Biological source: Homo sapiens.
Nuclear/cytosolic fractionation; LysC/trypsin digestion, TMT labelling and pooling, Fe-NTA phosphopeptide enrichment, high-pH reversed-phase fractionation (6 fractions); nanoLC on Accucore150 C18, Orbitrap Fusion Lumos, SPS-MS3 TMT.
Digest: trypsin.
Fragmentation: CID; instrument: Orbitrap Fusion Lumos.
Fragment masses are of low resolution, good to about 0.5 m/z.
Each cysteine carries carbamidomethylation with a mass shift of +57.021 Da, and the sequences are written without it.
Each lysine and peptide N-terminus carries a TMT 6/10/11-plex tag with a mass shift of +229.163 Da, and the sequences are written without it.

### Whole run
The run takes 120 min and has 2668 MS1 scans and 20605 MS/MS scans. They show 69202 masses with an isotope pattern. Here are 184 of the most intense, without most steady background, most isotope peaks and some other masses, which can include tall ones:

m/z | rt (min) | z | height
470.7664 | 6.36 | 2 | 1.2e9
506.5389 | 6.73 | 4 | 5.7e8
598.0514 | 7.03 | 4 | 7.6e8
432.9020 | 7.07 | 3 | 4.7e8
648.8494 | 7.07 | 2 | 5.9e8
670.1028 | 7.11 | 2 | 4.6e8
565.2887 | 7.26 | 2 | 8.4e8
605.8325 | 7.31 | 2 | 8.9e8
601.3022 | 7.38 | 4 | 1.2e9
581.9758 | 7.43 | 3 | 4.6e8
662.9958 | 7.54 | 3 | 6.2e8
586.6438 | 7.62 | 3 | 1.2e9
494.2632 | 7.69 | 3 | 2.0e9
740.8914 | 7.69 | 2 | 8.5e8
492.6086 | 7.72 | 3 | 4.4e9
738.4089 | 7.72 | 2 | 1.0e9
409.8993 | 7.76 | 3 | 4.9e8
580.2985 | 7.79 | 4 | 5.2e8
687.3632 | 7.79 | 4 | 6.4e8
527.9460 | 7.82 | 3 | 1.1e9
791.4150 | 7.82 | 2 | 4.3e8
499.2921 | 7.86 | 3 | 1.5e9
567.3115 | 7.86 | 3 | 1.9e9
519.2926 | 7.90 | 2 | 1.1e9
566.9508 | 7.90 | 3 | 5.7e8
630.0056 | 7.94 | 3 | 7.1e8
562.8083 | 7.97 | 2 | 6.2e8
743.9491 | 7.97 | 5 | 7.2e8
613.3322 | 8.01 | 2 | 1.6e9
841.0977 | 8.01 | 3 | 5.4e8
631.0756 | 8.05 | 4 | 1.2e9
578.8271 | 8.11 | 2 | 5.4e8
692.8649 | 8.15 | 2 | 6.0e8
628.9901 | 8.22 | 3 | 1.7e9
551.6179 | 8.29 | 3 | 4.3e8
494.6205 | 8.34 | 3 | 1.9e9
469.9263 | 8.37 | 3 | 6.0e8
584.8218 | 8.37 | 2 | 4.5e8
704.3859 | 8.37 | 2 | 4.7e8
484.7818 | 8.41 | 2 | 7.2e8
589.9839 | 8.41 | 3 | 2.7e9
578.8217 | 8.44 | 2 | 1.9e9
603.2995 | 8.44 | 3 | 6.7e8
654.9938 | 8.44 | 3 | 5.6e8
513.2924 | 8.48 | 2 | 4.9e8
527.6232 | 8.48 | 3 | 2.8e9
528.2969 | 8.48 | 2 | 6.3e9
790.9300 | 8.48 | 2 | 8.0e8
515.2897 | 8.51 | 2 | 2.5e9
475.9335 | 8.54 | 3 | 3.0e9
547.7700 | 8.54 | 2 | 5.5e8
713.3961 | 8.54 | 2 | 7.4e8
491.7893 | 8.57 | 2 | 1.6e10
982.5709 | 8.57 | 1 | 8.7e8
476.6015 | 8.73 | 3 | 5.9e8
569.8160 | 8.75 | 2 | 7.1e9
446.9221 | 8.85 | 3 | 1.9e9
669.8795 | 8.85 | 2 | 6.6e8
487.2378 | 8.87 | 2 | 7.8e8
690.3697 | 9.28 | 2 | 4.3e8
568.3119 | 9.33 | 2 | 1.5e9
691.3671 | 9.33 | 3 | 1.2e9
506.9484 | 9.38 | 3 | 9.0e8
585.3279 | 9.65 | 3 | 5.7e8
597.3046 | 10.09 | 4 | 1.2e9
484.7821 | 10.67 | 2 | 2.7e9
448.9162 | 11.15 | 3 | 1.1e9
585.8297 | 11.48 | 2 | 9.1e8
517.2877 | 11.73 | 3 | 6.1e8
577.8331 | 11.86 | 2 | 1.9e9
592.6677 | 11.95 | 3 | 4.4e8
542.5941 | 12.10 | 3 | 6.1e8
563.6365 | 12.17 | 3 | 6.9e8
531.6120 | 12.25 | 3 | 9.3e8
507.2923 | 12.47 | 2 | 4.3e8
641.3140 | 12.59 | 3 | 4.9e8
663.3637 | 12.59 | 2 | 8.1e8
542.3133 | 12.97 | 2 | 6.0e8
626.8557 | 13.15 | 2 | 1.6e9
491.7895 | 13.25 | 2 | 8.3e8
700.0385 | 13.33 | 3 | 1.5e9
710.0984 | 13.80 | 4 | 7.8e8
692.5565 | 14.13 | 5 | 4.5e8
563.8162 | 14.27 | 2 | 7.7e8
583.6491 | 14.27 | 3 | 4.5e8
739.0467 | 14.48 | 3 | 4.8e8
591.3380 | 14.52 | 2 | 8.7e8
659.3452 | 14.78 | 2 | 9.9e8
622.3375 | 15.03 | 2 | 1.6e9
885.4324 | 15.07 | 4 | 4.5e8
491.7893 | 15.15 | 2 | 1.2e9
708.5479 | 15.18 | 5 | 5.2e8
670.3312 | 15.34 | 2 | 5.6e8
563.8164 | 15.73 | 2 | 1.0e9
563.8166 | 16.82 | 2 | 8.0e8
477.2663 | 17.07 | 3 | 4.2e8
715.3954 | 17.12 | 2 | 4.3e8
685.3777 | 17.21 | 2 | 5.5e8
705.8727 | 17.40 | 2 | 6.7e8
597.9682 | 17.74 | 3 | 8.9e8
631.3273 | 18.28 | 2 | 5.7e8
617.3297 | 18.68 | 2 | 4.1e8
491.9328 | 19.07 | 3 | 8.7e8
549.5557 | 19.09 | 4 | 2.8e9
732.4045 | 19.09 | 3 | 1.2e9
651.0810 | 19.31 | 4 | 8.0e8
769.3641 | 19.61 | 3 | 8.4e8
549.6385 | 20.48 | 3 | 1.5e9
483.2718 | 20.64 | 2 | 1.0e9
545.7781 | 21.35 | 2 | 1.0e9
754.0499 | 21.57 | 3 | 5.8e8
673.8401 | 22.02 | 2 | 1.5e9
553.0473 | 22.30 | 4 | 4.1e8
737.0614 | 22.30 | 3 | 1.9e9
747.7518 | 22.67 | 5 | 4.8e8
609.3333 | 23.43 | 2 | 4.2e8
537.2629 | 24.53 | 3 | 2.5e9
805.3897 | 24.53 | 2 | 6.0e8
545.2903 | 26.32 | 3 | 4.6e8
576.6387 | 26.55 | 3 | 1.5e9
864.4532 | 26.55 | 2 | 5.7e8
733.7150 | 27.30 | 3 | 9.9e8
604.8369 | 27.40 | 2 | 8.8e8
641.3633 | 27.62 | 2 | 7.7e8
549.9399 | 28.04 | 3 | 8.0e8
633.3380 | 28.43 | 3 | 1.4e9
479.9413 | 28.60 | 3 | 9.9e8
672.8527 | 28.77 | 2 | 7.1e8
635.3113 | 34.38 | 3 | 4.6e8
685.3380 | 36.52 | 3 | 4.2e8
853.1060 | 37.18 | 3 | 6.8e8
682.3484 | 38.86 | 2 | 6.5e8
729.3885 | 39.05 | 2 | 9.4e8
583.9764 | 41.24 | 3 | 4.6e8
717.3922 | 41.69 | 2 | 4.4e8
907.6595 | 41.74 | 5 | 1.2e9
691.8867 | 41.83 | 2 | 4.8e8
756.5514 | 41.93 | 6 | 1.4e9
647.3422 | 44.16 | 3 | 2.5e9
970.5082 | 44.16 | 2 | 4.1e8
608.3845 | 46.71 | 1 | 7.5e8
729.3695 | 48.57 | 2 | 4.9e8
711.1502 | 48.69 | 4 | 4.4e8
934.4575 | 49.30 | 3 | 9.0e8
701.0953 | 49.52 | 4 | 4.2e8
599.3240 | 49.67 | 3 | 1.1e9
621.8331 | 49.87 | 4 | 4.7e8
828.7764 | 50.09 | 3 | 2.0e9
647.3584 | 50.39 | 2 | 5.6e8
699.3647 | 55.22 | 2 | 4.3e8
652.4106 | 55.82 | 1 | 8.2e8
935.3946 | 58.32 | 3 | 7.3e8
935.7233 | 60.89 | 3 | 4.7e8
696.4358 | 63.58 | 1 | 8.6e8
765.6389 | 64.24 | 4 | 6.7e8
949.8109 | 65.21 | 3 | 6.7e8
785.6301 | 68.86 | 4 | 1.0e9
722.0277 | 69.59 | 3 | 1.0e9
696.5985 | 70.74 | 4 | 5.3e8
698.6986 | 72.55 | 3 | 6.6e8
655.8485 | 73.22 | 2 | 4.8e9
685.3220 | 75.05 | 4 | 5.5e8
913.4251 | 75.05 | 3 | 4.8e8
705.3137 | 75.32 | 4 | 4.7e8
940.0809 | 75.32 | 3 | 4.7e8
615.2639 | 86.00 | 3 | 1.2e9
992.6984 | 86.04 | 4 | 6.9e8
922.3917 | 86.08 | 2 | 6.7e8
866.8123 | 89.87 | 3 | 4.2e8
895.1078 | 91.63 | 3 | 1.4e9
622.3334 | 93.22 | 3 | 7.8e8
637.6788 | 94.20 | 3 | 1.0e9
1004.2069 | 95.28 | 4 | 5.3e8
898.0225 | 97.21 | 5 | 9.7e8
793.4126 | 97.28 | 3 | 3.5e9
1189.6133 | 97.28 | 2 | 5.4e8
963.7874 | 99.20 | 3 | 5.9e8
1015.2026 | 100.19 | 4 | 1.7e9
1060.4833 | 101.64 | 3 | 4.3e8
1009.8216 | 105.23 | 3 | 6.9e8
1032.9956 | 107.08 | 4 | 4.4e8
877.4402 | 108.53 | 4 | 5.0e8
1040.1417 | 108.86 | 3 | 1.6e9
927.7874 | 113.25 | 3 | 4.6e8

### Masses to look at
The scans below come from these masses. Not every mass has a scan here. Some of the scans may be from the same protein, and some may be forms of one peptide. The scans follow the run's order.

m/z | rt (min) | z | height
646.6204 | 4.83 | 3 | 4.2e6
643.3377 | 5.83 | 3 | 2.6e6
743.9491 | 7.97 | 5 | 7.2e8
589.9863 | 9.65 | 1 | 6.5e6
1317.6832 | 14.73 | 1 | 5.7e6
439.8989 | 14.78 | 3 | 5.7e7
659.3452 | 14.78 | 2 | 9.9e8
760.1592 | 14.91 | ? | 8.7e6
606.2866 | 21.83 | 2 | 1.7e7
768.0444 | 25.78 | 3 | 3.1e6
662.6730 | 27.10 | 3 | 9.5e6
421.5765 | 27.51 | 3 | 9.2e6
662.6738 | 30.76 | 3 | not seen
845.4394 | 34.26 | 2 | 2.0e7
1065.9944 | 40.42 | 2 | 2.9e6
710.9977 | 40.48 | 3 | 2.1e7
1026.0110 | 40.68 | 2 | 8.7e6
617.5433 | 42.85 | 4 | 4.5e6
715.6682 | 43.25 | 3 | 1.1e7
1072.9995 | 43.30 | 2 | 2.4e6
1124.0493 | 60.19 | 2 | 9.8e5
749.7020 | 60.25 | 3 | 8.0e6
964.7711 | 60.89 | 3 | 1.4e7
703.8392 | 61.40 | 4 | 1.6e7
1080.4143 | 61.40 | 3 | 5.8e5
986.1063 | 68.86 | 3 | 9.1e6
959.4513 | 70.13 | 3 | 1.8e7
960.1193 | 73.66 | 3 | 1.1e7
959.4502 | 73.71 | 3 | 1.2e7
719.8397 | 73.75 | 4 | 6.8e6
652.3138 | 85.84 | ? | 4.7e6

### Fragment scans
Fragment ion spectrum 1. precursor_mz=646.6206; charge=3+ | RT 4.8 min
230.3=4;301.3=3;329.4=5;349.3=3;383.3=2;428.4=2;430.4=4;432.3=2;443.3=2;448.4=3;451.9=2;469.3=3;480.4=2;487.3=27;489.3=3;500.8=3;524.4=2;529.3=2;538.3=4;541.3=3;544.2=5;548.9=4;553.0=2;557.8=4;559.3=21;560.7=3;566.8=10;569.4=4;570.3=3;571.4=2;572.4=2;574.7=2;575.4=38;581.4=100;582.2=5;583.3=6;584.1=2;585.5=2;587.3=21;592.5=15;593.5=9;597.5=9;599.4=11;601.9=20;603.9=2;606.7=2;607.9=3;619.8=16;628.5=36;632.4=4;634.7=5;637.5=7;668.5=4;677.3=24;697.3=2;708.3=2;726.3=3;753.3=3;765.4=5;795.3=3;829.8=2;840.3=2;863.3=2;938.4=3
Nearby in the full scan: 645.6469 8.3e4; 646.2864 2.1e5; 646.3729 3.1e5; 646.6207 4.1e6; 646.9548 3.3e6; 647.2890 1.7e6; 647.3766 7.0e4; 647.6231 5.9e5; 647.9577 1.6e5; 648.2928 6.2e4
Explained peaks:
ion	m/z
y3 +SSR	349.3
y5 +PI	559.3
y6 +S[+79.9663]	726.3
y7 +H	863.3
y7 2+	432.3
y8 2+ +H	500.8
y12 2+	677.3
b5	753.3
b7 +GQ	938.4
b8 2+ +H	538.3
b12 2+	795.3
y7-H3PO4	765.4
y11-H2O 2+	619.8
b3-H3PO4	487.3
b8-H3PO4 2+	489.3
b9-H3PO4 2+	557.8
Rank 1: STS[+79.9663]PAGQHHS[+79.9663]PISSR [leaning, 70%]; alternatively S[+79.9663]TSPAGQHHS[+79.9663]PISSR [doubtful, 20%]; alternatively ST[+79.9663]SPAGQHHS[+79.9663]PISSR [doubtful, 5%]
Too few site-determining ions to place the modification firmly.
Source protein: Zinc finger CCCH domain-containing protein 13 (ZC3H13, Q5T200)

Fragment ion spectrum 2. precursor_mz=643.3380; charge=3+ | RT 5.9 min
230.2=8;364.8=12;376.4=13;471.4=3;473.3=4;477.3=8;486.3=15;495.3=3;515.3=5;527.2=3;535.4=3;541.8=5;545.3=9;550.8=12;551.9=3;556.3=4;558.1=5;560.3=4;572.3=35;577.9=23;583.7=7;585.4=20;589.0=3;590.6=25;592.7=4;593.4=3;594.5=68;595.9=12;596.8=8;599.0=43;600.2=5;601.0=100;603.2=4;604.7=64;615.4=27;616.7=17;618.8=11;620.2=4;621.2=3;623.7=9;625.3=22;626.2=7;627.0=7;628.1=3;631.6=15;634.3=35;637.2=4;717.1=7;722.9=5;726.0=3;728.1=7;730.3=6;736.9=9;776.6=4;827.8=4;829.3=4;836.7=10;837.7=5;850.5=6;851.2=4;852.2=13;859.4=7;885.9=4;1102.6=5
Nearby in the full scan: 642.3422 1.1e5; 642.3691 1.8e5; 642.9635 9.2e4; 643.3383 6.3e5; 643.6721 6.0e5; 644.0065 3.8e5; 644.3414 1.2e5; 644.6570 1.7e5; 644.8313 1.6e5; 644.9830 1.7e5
Explained peaks:
ion	m/z
y1 +K	376.4
y3 +VR	631.6
y4 2+ +P	364.8
y7 2+ +SSS[+79.9663]	535.4
y10 3+ +TEE	477.3
b5	859.4
b8 2+ +SSS[+79.9663]	601.0
y7-H3PO4 2+	486.3
y8-H3PO4 2+	550.8
y9-H3PO4 2+	615.4
y11-H3PO4 2+	722.9
b8-H3PO4	1102.6
b11-H3PO4 2+	728.1
Rank 1: RNTEESSS[+79.9663]PVRK [tentative, 55%]; alternatively RNTEESS[+79.9663]SPVRK [doubtful, 25%]; alternatively RNTEES[+79.9663]SSPVRK [doubtful, 15%]
Too few site-determining ions to place the modification firmly.
Source protein: Zinc finger CCCH domain-containing protein 13 (ZC3H13, Q5T200)

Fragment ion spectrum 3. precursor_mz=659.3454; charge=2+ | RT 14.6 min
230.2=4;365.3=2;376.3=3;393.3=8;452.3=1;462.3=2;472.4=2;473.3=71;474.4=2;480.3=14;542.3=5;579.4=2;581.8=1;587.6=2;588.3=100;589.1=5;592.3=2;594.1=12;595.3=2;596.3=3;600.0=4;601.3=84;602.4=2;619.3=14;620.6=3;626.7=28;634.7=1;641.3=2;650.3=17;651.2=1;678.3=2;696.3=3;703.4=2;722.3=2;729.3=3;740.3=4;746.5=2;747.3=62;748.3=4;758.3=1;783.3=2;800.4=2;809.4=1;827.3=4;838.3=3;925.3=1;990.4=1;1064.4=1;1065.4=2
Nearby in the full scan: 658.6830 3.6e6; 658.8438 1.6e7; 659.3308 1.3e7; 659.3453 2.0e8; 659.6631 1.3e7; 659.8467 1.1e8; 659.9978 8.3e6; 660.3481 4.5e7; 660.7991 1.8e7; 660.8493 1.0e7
Explained peaks:
ion	m/z
y1 +K	376.3
y2 +P	473.3
b1 +Y	393.3
b2 +S	480.3
y3-H3PO4	542.3
y5-H3PO4	740.3
b5-H3PO4	747.3
b5-H2O	827.3
prec-H2O 2+	650.3
y2 isotope	474.4
b5-H3PO4 isotope	748.3
Rank 1: YSPTS[+79.9663]PK [fairly confident, 95%]
Source protein: DNA-directed RNA polymerase II subunit RPB1 (POLR2A, P24928)

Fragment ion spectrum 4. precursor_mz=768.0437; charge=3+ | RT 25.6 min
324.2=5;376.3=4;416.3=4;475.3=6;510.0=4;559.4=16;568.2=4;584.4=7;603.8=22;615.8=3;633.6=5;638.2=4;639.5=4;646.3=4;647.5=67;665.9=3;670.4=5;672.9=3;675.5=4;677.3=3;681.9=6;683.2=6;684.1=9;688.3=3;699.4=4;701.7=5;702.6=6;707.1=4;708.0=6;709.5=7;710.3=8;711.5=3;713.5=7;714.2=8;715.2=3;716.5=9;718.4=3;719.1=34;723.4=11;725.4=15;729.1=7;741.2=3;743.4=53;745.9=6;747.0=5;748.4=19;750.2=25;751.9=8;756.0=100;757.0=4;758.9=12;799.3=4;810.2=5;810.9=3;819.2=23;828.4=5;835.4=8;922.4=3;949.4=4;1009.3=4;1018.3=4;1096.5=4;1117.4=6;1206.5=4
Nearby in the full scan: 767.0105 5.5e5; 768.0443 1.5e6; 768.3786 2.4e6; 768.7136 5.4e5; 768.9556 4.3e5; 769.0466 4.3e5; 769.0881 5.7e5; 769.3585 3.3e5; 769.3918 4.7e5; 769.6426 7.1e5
Explained peaks:
ion	m/z
y1 +K	376.3
y5	748.4
y6 +S	835.4
y7 +S	922.4
y8 +S	1009.3
y9 +S	1096.5
y10 2+ +A	584.4
y12 2+ +SV	677.3
b2 +DA	416.3
b7	949.4
b10 +SVA	1206.5
b10 2+	603.8
b9-H2O 2+	559.4
b13-H2O 2+	725.4
b15-H2O 2+	819.2
y4 or b11 2+	647.5
Rank 1: DAPTS[+79.9663]PASVASSSSTPSSK [fairly confident, 85%]; alternatively DAPT[+79.9663]SPASVASSSSTPSSK [doubtful, 15%]
Too few site-determining ions to place the modification firmly.
Source protein: Transducin-like enhancer protein 3 (TLE3, Q04726)

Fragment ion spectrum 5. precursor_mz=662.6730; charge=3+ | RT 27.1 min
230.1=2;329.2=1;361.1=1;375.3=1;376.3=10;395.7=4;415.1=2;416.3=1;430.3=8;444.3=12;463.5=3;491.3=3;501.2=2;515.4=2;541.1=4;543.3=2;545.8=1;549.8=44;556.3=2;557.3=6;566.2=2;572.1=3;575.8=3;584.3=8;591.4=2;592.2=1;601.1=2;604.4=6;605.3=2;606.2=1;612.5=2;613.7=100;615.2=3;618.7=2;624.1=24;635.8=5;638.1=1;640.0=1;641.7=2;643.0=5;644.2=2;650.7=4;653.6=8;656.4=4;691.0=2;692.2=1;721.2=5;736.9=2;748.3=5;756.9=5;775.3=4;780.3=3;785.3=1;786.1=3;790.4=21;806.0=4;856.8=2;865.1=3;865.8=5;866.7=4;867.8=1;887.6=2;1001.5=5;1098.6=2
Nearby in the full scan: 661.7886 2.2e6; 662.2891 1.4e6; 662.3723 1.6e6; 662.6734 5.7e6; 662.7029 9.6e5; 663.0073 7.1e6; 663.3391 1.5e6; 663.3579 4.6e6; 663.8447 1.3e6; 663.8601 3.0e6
Explained peaks:
ion	m/z
y1 +K	376.3
y2 +D	491.3
y3 +L	604.4
y5 +NG	775.3
y7 +PE	1001.5
y7 2+	501.2
y8 +P	1098.6
y8 2+	549.8
y12 2+	786.1
b4	584.3
b12 2+	748.3
b13 2+ +D	806.0
y9-H2O 2+	624.1
y12-H3PO4 2+	736.9
y13-H3PO4 2+	780.3
b6-H3PO4	790.4
b6-H3PO4 2+	395.7
b7-H3PO4 2+	444.3
b9-H3PO4 2+	557.3
b11-H3PO4 2+	643.0
b13-H3PO4 2+	756.9
y3 isotope	605.3
Rank 1: VSPAHS[+79.9663]PPENGLDK [confident, 98%]
Source protein: Transducin-like enhancer protein 3 (TLE3, Q04726)

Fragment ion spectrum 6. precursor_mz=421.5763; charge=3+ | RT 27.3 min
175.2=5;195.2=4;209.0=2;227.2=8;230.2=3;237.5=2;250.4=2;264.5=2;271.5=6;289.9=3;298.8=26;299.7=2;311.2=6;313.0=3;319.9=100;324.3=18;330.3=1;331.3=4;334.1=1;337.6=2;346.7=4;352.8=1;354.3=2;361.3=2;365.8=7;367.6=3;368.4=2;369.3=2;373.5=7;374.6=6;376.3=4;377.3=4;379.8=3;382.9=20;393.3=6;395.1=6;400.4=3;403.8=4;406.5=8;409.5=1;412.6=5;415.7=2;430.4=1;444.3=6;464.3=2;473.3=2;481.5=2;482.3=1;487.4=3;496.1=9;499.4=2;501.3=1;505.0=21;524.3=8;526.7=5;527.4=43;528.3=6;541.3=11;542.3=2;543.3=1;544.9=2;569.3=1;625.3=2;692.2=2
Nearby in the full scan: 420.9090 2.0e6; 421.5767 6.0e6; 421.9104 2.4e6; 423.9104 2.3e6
Explained peaks:
ion	m/z
y1 +R	175.2
y4 +PLR	541.3
y5 2+ +P	319.9
b7 2+	544.9
b3-H3PO4	527.4
b7-H3PO4 2+	496.1
b3-H3PO4 isotope	528.3
y4 isotope	542.3
Rank 1: TLT[+79.9663]PPLRR [leaning, 65%]; alternatively T[+79.9663]LTPPLRR [doubtful, 30%]
Too few site-determining ions to place the modification firmly.
Source protein: Zinc finger CCCH domain-containing protein 13 (ZC3H13, Q5T200)

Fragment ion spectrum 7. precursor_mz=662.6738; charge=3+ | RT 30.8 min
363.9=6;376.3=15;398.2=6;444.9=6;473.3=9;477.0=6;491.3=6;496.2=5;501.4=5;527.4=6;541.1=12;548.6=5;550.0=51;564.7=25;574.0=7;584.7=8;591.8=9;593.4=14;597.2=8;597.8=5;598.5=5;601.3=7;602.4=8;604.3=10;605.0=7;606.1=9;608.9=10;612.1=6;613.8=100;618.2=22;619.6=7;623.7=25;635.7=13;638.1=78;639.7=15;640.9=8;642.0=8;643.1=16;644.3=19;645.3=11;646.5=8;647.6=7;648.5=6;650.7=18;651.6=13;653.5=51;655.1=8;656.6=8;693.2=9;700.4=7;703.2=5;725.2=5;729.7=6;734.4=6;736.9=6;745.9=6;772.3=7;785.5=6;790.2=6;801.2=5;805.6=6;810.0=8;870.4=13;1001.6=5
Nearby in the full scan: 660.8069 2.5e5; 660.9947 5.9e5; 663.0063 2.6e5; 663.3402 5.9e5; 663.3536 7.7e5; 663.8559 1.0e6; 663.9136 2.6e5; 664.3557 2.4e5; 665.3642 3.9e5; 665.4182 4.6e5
Same precursor as scan 5, but 4 min later. A modification may sit on another residue here, which would move the fragments between the two sites. Shared peaks include that scan's y1, y2, y3, y7, y7 2+ and y8 2+.
Explained peaks:
ion	m/z
y1 +K	376.3
y2 +D	491.3
y3 +L	604.3
y7	1001.6
y7 2+	501.4
y8 2+ +P	550.0
b2 +VS[+79.9663]	496.2
y2-H2O	473.3
b2-H3PO4	398.2
b6-H2O	870.4
b11-H3PO4 2+	643.1
b3 or y9 2+	593.4
Rank 1: VS[+79.9663]PAHSPPENGLDK [fairly confident, 95%]
Source protein: Transducin-like enhancer protein 3 (TLE3, Q04726)

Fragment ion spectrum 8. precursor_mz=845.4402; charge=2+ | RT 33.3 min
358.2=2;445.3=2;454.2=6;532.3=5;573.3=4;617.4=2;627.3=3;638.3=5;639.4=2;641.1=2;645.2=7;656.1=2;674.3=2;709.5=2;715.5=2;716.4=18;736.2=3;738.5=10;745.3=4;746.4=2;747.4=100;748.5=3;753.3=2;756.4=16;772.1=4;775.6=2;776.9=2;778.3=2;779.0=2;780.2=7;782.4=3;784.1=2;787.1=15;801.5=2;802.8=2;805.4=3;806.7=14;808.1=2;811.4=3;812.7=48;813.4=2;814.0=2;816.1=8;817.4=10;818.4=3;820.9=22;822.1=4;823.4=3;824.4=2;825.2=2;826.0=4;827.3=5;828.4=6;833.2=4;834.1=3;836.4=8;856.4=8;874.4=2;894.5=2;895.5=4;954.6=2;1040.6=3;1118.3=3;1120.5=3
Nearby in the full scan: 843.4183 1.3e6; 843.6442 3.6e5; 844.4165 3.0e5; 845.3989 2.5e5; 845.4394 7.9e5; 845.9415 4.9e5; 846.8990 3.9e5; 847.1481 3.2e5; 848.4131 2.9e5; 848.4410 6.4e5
Explained peaks:
ion	m/z
y4-H3PO4	454.2
y6-H3PO4	638.3
y7-H3PO4	805.4
b4-H3PO4	856.4
b6-H3PO4	1040.6
b6-H2O	1120.5
Rank 1: SKLS[+79.9663]PSPS[+79.9663]LR [tentative, 50%]; alternatively SKLS[+79.9663]PS[+79.9663]PSLR [tentative, 40%]
Too few site-determining ions to place the modification firmly.
Source protein: Zinc finger CCCH domain-containing protein 13 (ZC3H13, Q5T200)

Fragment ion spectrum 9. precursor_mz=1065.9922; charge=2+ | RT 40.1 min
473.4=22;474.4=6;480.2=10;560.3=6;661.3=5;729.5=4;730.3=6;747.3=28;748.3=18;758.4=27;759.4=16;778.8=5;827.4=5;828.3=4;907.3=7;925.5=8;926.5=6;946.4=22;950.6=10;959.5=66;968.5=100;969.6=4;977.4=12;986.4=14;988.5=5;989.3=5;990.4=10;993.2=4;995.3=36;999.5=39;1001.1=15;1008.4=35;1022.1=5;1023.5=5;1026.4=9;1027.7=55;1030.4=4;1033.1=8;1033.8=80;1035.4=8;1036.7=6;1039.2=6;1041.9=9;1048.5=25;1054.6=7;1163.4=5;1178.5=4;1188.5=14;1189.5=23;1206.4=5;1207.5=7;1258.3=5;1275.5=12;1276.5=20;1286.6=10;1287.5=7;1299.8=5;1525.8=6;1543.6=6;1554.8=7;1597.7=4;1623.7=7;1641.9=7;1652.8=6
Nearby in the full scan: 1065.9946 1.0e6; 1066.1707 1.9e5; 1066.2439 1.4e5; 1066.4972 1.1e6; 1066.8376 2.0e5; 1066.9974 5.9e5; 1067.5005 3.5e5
Against scan 3, the neutral mass is about 813.29 Da heavier. Shared peaks include scan 3's b2 and y2. Moved by the same mass: that scan's b1 to 1206.4 (b8 here), y1 to 1189.5 (y8 here).
Explained peaks:
ion	m/z
y2 +PK	473.4
y3 +S	560.3
y4 +T	661.3
y5 +P	758.4
y6 +S[+79.9663]	925.5
y8 +TY	1189.5
y9 +P	1286.6
y11 +TS[+79.9663]	1554.8
b2 +YS	480.2
b8	1206.4
y6-H2O	907.3
y7-H3PO4	990.4
b5-H3PO4	747.3
b9-H3PO4	1275.5
a8	1178.5
a11	1543.6
b8-H2O or y9-H3PO4	1188.5
y2 isotope	474.4
y5 isotope	759.4
y6 isotope	926.5
y9 isotope	1287.5
Rank 1: YSPTS[+79.9663]PTYS[+79.9663]PTSPK [fairly confident, 90%]
Source protein: DNA-directed RNA polymerase II subunit RPB1 (POLR2A, P24928)

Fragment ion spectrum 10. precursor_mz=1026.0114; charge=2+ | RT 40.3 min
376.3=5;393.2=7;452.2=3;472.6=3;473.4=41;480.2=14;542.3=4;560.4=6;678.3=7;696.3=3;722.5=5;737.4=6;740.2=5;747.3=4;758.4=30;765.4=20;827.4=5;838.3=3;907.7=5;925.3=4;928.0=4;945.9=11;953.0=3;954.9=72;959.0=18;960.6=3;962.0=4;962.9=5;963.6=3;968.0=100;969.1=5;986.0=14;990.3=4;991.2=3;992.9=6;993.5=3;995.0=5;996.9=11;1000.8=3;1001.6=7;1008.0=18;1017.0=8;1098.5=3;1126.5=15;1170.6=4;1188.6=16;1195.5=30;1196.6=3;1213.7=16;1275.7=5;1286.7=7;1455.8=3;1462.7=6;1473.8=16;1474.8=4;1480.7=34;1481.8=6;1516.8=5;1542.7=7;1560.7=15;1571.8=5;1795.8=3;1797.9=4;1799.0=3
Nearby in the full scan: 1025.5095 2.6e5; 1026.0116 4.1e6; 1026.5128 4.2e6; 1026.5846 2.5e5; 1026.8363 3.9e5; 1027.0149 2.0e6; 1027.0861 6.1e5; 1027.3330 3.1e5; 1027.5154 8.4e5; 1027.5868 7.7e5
Explained peaks:
ion	m/z
y1 +K	376.3
y2 +P	473.4
y6	925.3
y9 +PTY	1286.7
y12 +PTS	1571.8
b1 +Y	393.2
b2 +S	480.2
b5 +PTS	765.4
b7 +PT	963.6
b8 +Y	1126.5
b9 +S	1213.7
y3-H3PO4	542.3
y6-H3PO4	827.4
y9-H3PO4	1188.6
y10-H3PO4	1275.7
y12-H3PO4	1473.8
b5-H2O	747.3
b9-H2O	1195.5
b12-H3PO4	1480.7
a2	452.2
y13-H3PO4 or b12-H2O	1560.7
prec-H2O 2+	1017.0
b9-H2O isotope	1196.6
b12-H3PO4 isotope	1481.8
Rank 1: YSPTSPTYSPTS[+79.9663]PK [tentative, 50%]; alternatively YSPTSPTYSPT[+79.9663]SPK [doubtful, 30%]; alternatively YSPTSPTYS[+79.9663]PTSPK [doubtful, 20%]
Too few site-determining ions to place the modification firmly.
Source protein: DNA-directed RNA polymerase II subunit RPB1 (POLR2A, P24928)

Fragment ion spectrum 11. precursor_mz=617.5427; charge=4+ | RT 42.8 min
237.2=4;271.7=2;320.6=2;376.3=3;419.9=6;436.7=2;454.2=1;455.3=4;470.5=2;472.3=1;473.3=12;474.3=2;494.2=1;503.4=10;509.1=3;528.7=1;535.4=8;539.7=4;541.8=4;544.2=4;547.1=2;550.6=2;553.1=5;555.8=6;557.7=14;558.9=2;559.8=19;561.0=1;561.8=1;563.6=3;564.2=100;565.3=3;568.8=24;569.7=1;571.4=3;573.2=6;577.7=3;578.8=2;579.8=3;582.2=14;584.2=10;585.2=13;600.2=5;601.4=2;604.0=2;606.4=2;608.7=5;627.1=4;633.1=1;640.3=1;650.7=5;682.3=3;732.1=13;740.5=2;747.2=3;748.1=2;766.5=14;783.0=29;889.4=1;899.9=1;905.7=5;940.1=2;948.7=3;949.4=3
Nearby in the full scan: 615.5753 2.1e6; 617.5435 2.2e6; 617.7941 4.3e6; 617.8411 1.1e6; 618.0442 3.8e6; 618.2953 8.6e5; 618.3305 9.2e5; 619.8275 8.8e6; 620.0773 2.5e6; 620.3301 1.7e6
Explained peaks:
ion	m/z
y1 +K	376.3
y2 +P	473.3
y2 2+	237.2
y5 2+ +PTS[+79.9663]	419.9
y7 2+ +YS[+79.9663]	585.2
b8 2+	732.1
y3-H3PO4 2+	271.7
b9-H3PO4 2+	766.5
y6 2+ or y8-H2O 3+	503.4
y2 isotope	474.3
Rank 1: YSPTS[+79.9663]PKYS[+79.9663]PTS[+79.9663]PK [tentative, 45%]; alternatively YS[+79.9663]PTSPKYS[+79.9663]PTS[+79.9663]PK [tentative, 45%]; alternatively YSPT[+79.9663]SPKYS[+79.9663]PTS[+79.9663]PK [doubtful, 5%]
Too few site-determining ions to place the modification firmly.
Source protein: DNA-directed RNA polymerase II subunit RPB1 (POLR2A, P24928)

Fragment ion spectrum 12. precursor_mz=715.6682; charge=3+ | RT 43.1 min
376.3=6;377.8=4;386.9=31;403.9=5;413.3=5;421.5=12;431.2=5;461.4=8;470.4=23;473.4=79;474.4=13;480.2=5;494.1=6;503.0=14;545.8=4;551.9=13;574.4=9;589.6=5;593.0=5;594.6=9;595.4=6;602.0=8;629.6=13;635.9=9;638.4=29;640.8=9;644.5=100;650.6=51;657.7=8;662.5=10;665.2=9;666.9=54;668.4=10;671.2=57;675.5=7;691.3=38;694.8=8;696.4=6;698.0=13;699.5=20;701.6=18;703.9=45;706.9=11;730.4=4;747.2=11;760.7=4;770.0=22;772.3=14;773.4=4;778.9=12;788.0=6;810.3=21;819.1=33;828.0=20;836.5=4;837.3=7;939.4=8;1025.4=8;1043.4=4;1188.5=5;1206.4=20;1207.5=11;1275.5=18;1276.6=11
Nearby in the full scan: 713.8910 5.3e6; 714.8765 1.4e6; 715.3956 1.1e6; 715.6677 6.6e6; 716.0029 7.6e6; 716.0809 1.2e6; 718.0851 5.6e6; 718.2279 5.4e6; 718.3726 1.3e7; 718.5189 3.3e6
Explained peaks:
ion	m/z
y1 +K	376.3
y2 +P	473.4
y3 +T	574.4
y4 +T	675.5
y5 +P	772.3
y5 2+	386.9
y6 +S[+79.9663]	939.4
y6 2+	470.4
y7 2+ +Y	551.9
y9 2+ +PT	650.6
b2 +YS	480.2
b7	1043.4
b8 +Y	1206.4
y6-H3PO4 2+	421.5
y7-H3PO4 2+	503.0
b5-H3PO4	747.2
b7-H2O	1025.4
b8-H2O	1188.5
b9-H3PO4	1275.5
b9-H3PO4 2+	638.4
b12-H3PO4 2+	788.0
b12-H2O 2+ or y13-H3PO4 2+	828.0
y2 isotope	474.4
y5 isotope	773.4
b8 isotope	1207.5
b9-H3PO4 isotope	1276.6
Rank 1: YSPTS[+79.9663]PTYS[+79.9663]PTTPK [leaning, 75%]; alternatively YSPT[+79.9663]SPTYS[+79.9663]PTTPK [doubtful, 15%]; alternatively YS[+79.9663]PTSPTYS[+79.9663]PTTPK [doubtful, 10%]
Too few site-determining ions to place the modification firmly.
Source protein: DNA-directed RNA polymerase II subunit RPB1 (POLR2A, P24928)

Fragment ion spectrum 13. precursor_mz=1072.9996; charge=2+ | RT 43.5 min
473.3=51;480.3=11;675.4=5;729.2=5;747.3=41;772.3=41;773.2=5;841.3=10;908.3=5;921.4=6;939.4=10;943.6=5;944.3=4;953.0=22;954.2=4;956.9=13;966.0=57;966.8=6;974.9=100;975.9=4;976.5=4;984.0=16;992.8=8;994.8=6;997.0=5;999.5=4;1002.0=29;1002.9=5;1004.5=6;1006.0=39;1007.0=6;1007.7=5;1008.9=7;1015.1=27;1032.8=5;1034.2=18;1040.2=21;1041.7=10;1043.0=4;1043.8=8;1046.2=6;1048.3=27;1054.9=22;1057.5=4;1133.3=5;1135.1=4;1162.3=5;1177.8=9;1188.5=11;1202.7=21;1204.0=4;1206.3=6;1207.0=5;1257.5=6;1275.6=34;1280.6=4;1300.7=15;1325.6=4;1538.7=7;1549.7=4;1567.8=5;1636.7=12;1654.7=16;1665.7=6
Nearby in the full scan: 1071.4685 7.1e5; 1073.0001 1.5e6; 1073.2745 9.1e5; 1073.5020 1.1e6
Explained peaks:
ion	m/z
y2 +PK	473.3
y4 +TT	675.4
y5 +P	772.3
y6 +S[+79.9663]	939.4
y9 +PTY	1300.7
y12 +PTS[+79.9663]	1665.7
b2 +YS	480.3
b8	1206.3
y6-H3PO4	841.3
y6-H2O	921.4
y7-H3PO4	1004.5
y9-H3PO4	1202.7
y12-H3PO4	1567.8
b5-H3PO4	747.3
b8-H2O	1188.5
b9-H3PO4	1275.6
y13-H3PO4 or b12-H2O	1654.7
y5 isotope	773.2
Rank 1: YSPTS[+79.9663]PTYS[+79.9663]PTTPK [fairly confident, 90%]; alternatively YSPT[+79.9663]SPTYS[+79.9663]PTTPK [doubtful, 5%]
Too few site-determining ions to place the modification firmly.
Source protein: DNA-directed RNA polymerase II subunit RPB1 (POLR2A, P24928)

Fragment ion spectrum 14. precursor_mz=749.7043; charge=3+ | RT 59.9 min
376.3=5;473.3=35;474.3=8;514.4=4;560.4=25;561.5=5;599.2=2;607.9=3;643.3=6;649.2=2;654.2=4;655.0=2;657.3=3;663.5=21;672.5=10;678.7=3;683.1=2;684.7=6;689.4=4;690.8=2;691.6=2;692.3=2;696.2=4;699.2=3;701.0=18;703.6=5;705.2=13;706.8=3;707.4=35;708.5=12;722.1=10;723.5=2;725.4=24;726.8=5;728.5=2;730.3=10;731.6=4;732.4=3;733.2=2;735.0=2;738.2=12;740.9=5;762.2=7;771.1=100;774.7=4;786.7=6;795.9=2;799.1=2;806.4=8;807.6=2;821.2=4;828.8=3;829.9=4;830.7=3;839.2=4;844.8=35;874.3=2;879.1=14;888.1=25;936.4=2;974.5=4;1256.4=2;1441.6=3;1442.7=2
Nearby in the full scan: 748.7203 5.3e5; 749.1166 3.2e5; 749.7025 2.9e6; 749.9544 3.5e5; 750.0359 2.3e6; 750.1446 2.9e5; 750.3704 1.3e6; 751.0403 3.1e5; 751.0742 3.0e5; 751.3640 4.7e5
Explained peaks:
ion	m/z
y1 +K	376.3
y2 +P	473.3
y3 +S	560.4
y4 +F	707.4
y5 +V	806.4
b3 +GNI	514.4
b4 +E	643.3
b9	1256.4
b10 2+ +G	657.3
b11 +Q	1441.6
b12 2+ +V	771.1
b13 2+ +F	844.8
b14 2+ +S	888.1
b15 2+ +P	936.4
y4-H2O	689.4
b11-H3PO4 2+	672.5
b12-H3PO4 2+	722.1
b14-H2O 2+	879.1
y2 isotope	474.3
y3 isotope	561.5
y4 isotope	708.5
y5 isotope	807.6
Rank 1: GNIETTS[+79.9663]EDGQVFSPK [tentative, 60%]; alternatively GNIET[+79.9663]TSEDGQVFSPK [doubtful, 20%]; alternatively GNIETT[+79.9663]SEDGQVFSPK [doubtful, 20%]
Too few site-determining ions to place the modification firmly.
Source protein: Zinc finger CCCH domain-containing protein 13 (ZC3H13, Q5T200)

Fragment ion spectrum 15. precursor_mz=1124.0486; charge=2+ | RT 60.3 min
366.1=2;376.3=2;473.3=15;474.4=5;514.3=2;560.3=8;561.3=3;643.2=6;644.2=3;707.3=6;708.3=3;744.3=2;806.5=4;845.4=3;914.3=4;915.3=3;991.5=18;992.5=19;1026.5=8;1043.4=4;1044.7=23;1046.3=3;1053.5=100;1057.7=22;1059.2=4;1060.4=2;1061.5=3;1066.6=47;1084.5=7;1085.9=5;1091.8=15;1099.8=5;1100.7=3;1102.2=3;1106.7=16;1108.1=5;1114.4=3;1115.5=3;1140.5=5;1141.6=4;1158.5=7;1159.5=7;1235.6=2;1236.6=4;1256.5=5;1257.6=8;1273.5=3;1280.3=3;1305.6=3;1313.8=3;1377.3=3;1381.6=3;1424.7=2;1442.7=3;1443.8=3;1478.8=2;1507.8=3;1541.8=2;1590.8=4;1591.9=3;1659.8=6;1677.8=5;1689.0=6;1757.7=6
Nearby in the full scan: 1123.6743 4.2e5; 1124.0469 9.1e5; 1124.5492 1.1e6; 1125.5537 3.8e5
Explained peaks:
ion	m/z
y1 +K	376.3
y2 +P	473.3
y3 +S	560.3
y4 +F	707.3
y5 +V	806.5
y7 +GQ	991.5
y8 +D	1106.7
y9 +E	1235.6
b3 +GNI	514.3
b4 +E	643.2
b5 +T	744.3
b6 +T	845.4
b9 +S[+79.9663]ED	1256.5
b7-H3PO4	914.3
b8-H3PO4	1043.4
b9-H3PO4	1158.5
b11-NH3	1424.7
b12-H3PO4	1442.7
b14-NH3	1757.7
y2 isotope	474.4
y3 isotope	561.3
b4 isotope	644.2
y4 isotope	708.3
b7-H3PO4 isotope	915.3
Rank 1: GNIETTS[+79.9663]EDGQVFSPK [fairly confident, 85%]; alternatively GNIETT[+79.9663]SEDGQVFSPK [doubtful, 10%]
Too few site-determining ions to place the modification firmly.
Source protein: Zinc finger CCCH domain-containing protein 13 (ZC3H13, Q5T200)

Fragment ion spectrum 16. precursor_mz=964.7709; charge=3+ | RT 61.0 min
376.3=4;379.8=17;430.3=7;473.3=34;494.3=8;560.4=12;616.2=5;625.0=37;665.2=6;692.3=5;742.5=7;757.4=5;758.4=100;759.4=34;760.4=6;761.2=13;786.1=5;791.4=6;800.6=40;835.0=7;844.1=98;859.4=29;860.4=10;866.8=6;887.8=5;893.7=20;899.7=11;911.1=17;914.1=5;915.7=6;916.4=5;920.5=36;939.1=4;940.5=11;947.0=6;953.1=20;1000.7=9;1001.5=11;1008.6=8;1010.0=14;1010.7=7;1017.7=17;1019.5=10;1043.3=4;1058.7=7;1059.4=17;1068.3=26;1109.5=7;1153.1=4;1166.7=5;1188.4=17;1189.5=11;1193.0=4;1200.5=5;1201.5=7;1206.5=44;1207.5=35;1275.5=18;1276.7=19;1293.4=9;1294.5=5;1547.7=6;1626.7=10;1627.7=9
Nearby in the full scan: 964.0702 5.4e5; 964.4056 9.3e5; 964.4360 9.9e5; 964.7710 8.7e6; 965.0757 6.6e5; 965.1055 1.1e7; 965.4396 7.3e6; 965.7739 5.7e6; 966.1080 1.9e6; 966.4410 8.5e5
Explained peaks:
ion	m/z
y1 +K	376.3
y2 +P	473.3
y3 +S	560.4
y5 +PT	758.4
y5 2+	379.8
y9 2+	625.0
y12 2+ +PSS[+79.9663]	800.6
y13 2+ +S	844.1
y19 2+	1200.5
b2 +YT	494.3
b4 +PT	692.3
b7 +S[+79.9663]PS	1043.3
b8 +Y	1206.5
b9 +S	1293.4
b16 2+	1068.3
y12-H2O 2+	791.4
y13-H2O 2+	835.0
y14-H2O 2+	916.4
b8-H2O	1188.4
b9-H2O	1275.5
b12-H2O	1626.7
b5 or y6	859.4
y16 2+ or b15 2+	1017.7
b16-H2O 2+ or b16-NH3 2+	1059.4
y5 isotope	759.4
b8-H2O isotope	1189.5
b8 isotope	1207.5
b9 isotope	1294.5
b12-H2O isotope	1627.7
Rank 1: YTPTS[+79.9663]PSYSPSS[+79.9663]PEYTPTSPK [tentative, 40%]; alternatively YTPTS[+79.9663]PSYS[+79.9663]PSSPEYTPTSPK [doubtful, 25%]; alternatively YTPTS[+79.9663]PSYSPS[+79.9663]SPEYTPTSPK [doubtful, 15%]
Too few site-determining ions to place the modification firmly.
Source protein: DNA-directed RNA polymerase II subunit RPB1 (POLR2A, P24928), if the peptide is right

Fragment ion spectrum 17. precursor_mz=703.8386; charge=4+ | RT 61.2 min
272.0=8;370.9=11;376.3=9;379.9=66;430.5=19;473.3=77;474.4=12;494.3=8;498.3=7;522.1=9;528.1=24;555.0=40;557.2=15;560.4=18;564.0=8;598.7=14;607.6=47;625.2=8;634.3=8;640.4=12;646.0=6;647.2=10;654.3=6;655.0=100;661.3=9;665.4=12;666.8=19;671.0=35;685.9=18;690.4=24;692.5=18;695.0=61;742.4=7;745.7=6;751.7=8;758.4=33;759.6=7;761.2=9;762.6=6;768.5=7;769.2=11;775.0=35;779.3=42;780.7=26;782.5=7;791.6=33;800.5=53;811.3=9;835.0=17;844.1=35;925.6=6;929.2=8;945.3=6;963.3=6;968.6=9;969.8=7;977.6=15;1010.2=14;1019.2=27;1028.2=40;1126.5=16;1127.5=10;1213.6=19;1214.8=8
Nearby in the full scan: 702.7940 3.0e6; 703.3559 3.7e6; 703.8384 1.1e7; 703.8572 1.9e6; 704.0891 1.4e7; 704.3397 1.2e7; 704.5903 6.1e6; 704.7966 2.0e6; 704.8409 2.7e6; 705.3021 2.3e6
Explained peaks:
ion	m/z
y1 +K	376.3
y2 +P	473.3
y3 +S	560.4
y4 +T	661.3
y5 +P	758.4
y5 2+	379.9
y6 2+ +T	430.5
y12 2+	800.5
y13 2+ +S	844.1
y14 2+ +Y	925.6
b2 +YT	494.3
b4 +PT	692.5
b5 +S	779.3
b7 +PS	963.3
b8 +Y	1126.5
b8 2+	564.0
b9 +S	1213.6
b15 2+	977.6
b16 2+ +T	1028.2
y13-H2O 2+	835.0
b7-H2O	945.3
b11-H2O 2+	690.4
b13-H3PO4 2+	782.5
b16-H2O 2+	1019.2
y11 2+ or y12-H3PO4 2+	751.7
y2 isotope	474.4
y5 isotope	759.6
b8 isotope	1127.5
Rank 1: YTPTSPSYSPSS[+79.9663]PEYTPTSPK [tentative, 55%]; alternatively YTPTSPSYSPS[+79.9663]SPEYTPTSPK [doubtful, 25%]; alternatively YTPTSPSYS[+79.9663]PSSPEYTPTSPK [doubtful, 5%]; alternatively YTPTSPSYSPSSPEY[+79.9663]TPTSPK [doubtful, 5%]
Too few site-determining ions to place the modification firmly.
Source protein: DNA-directed RNA polymerase II subunit RPB1 (POLR2A, P24928)

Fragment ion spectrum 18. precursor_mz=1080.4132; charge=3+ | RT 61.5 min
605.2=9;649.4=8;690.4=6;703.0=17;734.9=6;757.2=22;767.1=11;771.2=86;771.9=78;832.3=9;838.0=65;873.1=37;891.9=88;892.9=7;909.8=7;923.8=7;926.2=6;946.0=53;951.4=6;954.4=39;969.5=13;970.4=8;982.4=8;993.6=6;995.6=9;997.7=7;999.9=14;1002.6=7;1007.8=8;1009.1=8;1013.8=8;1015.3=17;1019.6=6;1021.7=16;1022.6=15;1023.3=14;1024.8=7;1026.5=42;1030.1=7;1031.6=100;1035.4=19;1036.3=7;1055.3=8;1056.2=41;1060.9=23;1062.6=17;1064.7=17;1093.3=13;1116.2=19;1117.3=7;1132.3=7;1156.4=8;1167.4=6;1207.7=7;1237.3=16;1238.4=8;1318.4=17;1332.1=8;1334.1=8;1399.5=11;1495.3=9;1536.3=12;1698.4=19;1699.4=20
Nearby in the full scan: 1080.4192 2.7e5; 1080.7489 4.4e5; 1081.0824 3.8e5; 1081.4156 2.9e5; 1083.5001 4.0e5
Explained peaks: -
Rank 1: unassigned

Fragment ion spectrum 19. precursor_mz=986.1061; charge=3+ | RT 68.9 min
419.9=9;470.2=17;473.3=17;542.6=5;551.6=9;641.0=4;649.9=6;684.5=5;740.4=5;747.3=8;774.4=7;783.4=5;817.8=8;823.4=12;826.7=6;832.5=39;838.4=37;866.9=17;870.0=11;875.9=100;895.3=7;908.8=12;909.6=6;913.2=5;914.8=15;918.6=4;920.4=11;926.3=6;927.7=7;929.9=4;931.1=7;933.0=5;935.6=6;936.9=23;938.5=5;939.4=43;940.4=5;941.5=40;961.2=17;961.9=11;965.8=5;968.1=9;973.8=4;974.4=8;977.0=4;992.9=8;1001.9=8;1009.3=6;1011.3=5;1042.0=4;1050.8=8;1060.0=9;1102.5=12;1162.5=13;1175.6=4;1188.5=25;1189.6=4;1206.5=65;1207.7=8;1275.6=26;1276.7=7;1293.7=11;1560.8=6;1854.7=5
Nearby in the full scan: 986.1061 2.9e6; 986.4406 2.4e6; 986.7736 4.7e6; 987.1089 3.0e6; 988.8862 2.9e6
Explained peaks:
ion	m/z
y2 +PK	473.3
y5 +PTS[+79.9663]	838.4
y5 2+	419.9
y6 +T	939.4
y6 2+	470.2
y7 +Y	1102.5
y9 2+ +PV	649.9
y12 2+ +PTS[+79.9663]	832.5
y13 2+ +S	875.9
b8	1206.5
b9 +S	1293.7
b14	1854.7
y10-H3PO4 2+	684.5
y12-H3PO4 2+	783.4
y12-H2O 2+	823.4
y13-H2O 2+	866.9
y14-H3PO4 2+	908.8
b5-H3PO4	747.3
b8-H2O	1188.5
b9-H2O	1275.6
b16-H2O 2+ or y17-H3PO4 2+	1050.8
y6 isotope	940.4
b8-H2O isotope	1189.6
b8 isotope	1207.7
b9-H2O isotope	1276.7
Rank 1: YS[+79.9663]PTSPTYSPTS[+79.9663]PVYTPTS[+79.9663]PK [tentative, 40%]; alternatively YSPTS[+79.9663]PTYSPTS[+79.9663]PVYTPTS[+79.9663]PK [doubtful, 30%]; alternatively Y[+79.9663]SPTSPTYSPTS[+79.9663]PVYTPTS[+79.9663]PK [doubtful, 20%]; alternatively YSPT[+79.9663]SPTYSPTS[+79.9663]PVYTPTS[+79.9663]PK [doubtful, 5%]
Too few site-determining ions to place the modification firmly.
Source protein: DNA-directed RNA polymerase II subunit RPB1 (POLR2A, P24928)

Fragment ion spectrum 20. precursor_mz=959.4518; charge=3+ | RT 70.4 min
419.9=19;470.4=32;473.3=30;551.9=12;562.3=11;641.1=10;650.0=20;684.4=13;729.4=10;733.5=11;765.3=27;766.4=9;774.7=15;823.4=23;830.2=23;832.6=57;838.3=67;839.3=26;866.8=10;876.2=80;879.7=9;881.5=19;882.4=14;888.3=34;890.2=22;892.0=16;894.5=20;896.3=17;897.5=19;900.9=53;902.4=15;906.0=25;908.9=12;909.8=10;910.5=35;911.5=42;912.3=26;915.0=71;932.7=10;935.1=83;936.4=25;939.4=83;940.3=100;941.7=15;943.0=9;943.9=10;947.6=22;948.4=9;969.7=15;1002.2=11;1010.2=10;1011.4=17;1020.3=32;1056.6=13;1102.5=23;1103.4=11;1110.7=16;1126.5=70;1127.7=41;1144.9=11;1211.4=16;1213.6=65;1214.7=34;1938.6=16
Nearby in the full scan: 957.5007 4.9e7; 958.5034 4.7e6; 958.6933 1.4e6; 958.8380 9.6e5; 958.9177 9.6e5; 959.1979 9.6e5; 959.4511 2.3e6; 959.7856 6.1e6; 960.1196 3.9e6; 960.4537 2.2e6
Explained peaks:
ion	m/z
y2 +PK	473.3
y5 2+ +PTS[+79.9663]	419.9
y6 +T	939.4
y6 2+	470.4
y7 +Y	1102.5
y7 2+	551.9
y9 2+ +PV	650.0
y10 2+ +S[+79.9663]	733.5
y12 2+ +PT	832.6
y13 2+ +S	876.2
y16 2+ +PTY	1056.6
b5	765.3
b8 +PTY	1126.5
b9 +S	1213.6
b14 2+	888.3
b15 2+ +Y	969.7
b16 2+ +T	1020.3
y10-H3PO4 2+	684.4
y12-H2O 2+	823.4
y13-H2O 2+	866.8
y5 or b13 2+	838.3
b5 isotope	766.4
y7 isotope	1103.4
b8 isotope	1127.7
b9 isotope	1214.7
Rank 1: YSPTSPTYSPTS[+79.9663]PVYTPTS[+79.9663]PK [fairly confident, 85%]; alternatively YSPTSPTYSPTS[+79.9663]PVYTPT[+79.9663]SPK [doubtful, 10%]
Too few site-determining ions to place the modification firmly.
Source protein: DNA-directed RNA polymerase II subunit RPB1 (POLR2A, P24928)

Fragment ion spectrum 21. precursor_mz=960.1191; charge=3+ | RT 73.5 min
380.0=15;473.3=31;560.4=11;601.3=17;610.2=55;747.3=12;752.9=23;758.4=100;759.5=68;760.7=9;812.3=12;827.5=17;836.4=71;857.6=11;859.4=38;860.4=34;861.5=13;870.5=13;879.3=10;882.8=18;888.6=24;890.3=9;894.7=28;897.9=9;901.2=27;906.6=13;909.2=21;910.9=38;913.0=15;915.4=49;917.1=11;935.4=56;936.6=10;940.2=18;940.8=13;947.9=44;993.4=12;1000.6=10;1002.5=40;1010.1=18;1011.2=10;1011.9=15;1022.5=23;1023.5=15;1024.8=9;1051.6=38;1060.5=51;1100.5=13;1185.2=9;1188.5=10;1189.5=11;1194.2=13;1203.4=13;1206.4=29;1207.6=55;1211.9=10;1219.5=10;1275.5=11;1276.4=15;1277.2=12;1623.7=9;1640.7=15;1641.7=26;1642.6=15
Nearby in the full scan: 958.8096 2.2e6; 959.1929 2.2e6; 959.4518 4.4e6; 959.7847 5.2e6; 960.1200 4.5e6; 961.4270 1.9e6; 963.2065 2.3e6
Explained peaks:
ion	m/z
y2 +PK	473.3
y3 +S	560.4
y5 +PT	758.4
y6 +T	859.4
y7 +Y	1022.5
y12 2+	752.9
y13 2+ +S[+79.9663]	836.4
b8	1206.4
b5-H3PO4	747.3
b8-H2O	1188.5
b9-H3PO4	1275.5
b14-H3PO4 2+	879.3
b15-H2O 2+	1000.6
y7 isotope	1023.5
Rank 1: YS[+79.9663]PTSPTYS[+79.9663]PTSPVYTPTSPK isolated at M+2 [doubtful, 25%]; alternatively YSPTS[+79.9663]PTYS[+79.9663]PTSPVYTPTSPK isolated at M+2 [doubtful, 20%]; alternatively YS[+79.9663]PTSPTYSPTS[+79.9663]PVYTPTSPK isolated at M+2 [doubtful, 10%]; alternatively YSPTS[+79.9663]PTYSPTS[+79.9663]PVYTPTSPK isolated at M+2 [doubtful, 10%]
Too few site-determining ions to place the modification firmly.
Source protein: DNA-directed RNA polymerase II subunit RPB1 (POLR2A, P24928), if the peptide is right

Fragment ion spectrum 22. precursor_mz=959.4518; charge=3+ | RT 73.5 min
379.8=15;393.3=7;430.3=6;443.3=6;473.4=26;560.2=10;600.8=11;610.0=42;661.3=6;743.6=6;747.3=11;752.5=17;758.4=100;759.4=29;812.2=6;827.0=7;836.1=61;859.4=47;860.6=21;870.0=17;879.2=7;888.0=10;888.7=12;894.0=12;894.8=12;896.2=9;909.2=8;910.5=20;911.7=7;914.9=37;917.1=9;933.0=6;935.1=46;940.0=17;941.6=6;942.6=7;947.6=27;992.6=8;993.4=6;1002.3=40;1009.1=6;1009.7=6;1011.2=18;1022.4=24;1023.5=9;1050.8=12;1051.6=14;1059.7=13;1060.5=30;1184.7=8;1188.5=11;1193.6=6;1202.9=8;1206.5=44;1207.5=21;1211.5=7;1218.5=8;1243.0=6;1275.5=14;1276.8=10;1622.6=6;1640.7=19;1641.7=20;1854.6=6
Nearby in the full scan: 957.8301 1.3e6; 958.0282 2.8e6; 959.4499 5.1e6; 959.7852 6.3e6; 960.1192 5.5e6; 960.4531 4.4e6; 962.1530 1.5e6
Explained peaks:
ion	m/z
y3 +SPK	560.2
y4 +T	661.3
y5 +P	758.4
y5 2+	379.8
y6 +T	859.4
y6 2+	430.3
y7 +Y	1022.4
y9 2+ +PV	610.0
y12 2+ +PTS	752.5
y13 2+ +S[+79.9663]	836.1
b1 +Y	393.3
b8	1206.5
b14	1854.6
b19 2+	1202.9
y12-H2O 2+	743.6
y13-H2O 2+	827.0
b5-H3PO4	747.3
b8-H2O	1188.5
b9-H3PO4	1275.5
b16-H3PO4 2+	1011.2
b17-H3PO4 2+	1059.7
y2 or b7-H3PO4 2+	473.4
b16-H2O 2+ or y17-H3PO4 2+	1050.8
y5 isotope	759.4
y6 isotope	860.6
y7 isotope	1023.5
b8 isotope	1207.5
Rank 1: YSPTS[+79.9663]PTYS[+79.9663]PTSPVYTPTSPK [tentative, 60%]; alternatively YSPTS[+79.9663]PT[+79.9663]YSPTSPVYTPTSPK [doubtful, 10%]; alternatively YSPTS[+79.9663]PTYSPTS[+79.9663]PVYTPTSPK [doubtful, 5%]; alternatively YS[+79.9663]PTSPTYS[+79.9663]PTSPVYTPTSPK [doubtful, 5%]
Too few site-determining ions to place the modification firmly.
Source protein: DNA-directed RNA polymerase II subunit RPB1 (POLR2A, P24928)

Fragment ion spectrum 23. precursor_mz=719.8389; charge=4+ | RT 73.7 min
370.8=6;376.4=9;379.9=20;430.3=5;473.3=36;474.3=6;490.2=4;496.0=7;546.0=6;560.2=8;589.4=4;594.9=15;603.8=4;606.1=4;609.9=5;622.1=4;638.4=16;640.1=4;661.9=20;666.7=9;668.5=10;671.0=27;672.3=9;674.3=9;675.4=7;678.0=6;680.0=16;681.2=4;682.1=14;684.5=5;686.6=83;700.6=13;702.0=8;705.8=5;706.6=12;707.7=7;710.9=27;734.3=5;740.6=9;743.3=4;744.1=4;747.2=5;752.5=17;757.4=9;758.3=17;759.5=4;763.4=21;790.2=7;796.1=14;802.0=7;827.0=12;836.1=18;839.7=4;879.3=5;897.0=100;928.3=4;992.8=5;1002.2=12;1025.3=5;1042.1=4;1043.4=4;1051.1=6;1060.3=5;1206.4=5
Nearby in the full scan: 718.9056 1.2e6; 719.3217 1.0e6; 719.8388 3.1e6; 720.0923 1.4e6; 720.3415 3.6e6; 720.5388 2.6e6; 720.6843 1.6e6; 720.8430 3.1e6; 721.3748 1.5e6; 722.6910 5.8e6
Explained peaks:
ion	m/z
y1 +K	376.4
y2 +P	473.3
y3 +S	560.2
y5 +PT	758.3
y5 2+	379.9
y6 2+ +T	430.3
y12 2+	752.5
y13 2+ +S[+79.9663]	836.1
b7	1043.4
y5-H2O	740.6
y13-H2O 2+	827.0
b10-H3PO4 2+	686.6
b14-H3PO4 2+	879.3
y2 isotope	474.3
y5 isotope	759.5
Rank 1: YSPTS[+79.9663]PTYS[+79.9663]PTSPVYTPTSPK [tentative, 50%]; alternatively YS[+79.9663]PTSPTYS[+79.9663]PTSPVYTPTSPK [doubtful, 20%]; alternatively YSPTS[+79.9663]PTYSPTS[+79.9663]PVYTPTSPK [doubtful, 10%]
Too few site-determining ions to place the modification firmly.
Source protein: DNA-directed RNA polymerase II subunit RPB1 (POLR2A, P24928), if the peptide is right

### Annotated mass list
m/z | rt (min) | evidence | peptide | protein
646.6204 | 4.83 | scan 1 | STS[+79.9663]PAGQHHS[+79.9663]PISSR (site uncertain) | ZC3H13
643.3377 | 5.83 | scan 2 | RNTEESSS[+79.9663]PVRK (site uncertain) | ZC3H13
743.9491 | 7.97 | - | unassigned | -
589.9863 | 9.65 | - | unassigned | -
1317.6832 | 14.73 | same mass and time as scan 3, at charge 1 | YSPTS[+79.9663]PK | POLR2A
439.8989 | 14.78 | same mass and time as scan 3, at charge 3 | YSPTS[+79.9663]PK | POLR2A
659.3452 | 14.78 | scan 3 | YSPTS[+79.9663]PK | POLR2A
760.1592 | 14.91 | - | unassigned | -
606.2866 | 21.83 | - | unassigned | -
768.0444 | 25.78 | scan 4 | DAPTS[+79.9663]PASVASSSSTPSSK (site uncertain) | TLE3
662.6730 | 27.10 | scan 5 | VSPAHS[+79.9663]PPENGLDK | TLE3
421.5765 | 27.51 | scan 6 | TLT[+79.9663]PPLRR (site uncertain) | ZC3H13
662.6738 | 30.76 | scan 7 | VS[+79.9663]PAHSPPENGLDK | TLE3
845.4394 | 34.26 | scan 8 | SKLS[+79.9663]PSPS[+79.9663]LR (site uncertain) | ZC3H13
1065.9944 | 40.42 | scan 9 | YSPTS[+79.9663]PTYS[+79.9663]PTSPK | POLR2A
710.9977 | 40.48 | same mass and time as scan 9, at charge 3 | YSPTS[+79.9663]PTYS[+79.9663]PTSPK | POLR2A
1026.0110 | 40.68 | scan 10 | YSPTSPTYSPTS[+79.9663]PK (site uncertain) | POLR2A
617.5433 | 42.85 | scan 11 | YSPTS[+79.9663]PKYS[+79.9663]PTS[+79.9663]PK (site uncertain) | POLR2A
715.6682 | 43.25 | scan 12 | YSPTS[+79.9663]PTYS[+79.9663]PTTPK (site uncertain) | POLR2A
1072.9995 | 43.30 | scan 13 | YSPTS[+79.9663]PTYS[+79.9663]PTTPK (site uncertain) | POLR2A
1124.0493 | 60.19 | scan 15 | GNIETTS[+79.9663]EDGQVFSPK (site uncertain) | ZC3H13
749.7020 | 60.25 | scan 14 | GNIETTS[+79.9663]EDGQVFSPK (site uncertain) | ZC3H13
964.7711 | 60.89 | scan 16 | YTPTS[+79.9663]PSYSPSS[+79.9663]PEYTPTSPK (only a guess) | POLR2A, if the peptide is right
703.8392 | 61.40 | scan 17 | YTPTSPSYSPSS[+79.9663]PEYTPTSPK (site uncertain) | POLR2A
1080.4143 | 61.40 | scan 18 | unassigned | -
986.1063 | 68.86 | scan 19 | YS[+79.9663]PTSPTYSPTS[+79.9663]PVYTPTS[+79.9663]PK (site uncertain) | POLR2A
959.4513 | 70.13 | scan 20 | YSPTSPTYSPTS[+79.9663]PVYTPTS[+79.9663]PK (site uncertain) | POLR2A
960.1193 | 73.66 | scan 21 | YS[+79.9663]PTSPTYS[+79.9663]PTSPVYTPTSPK isolated at M+2 (only a guess) | POLR2A, if the peptide is right
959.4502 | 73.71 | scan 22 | YSPTS[+79.9663]PTYS[+79.9663]PTSPVYTPTSPK (site uncertain) | POLR2A
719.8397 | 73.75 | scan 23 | YSPTS[+79.9663]PTYS[+79.9663]PTSPVYTPTSPK (only a guess) | POLR2A, if the peptide is right
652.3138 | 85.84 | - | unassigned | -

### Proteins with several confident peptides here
- Scans 1, 2, 6, 8, 14 and 15: 5 peptides of Zinc finger CCCH domain-containing protein 13 (ZC3H13, Q5T200). These scans cover residues 103-114, 204-213, 316-330, 362-369 and 980-995 of its 1668 residues.
- Scans 3, 9, 10, 11, 12, 13, 17, 19, 20 and 22: 6 peptides of DNA-directed RNA polymerase II subunit RPB1 (POLR2A, P24928). These scans cover residues 1839-1922 of its 1970 residues. Scans 16, 21 and 23 may belong here too.
- Scans 4, 5 and 7: 2 peptides of Transducin-like enhancer protein 3 (TLE3, Q04726). These scans cover residues 262-275 and 282-300 of its 772 residues.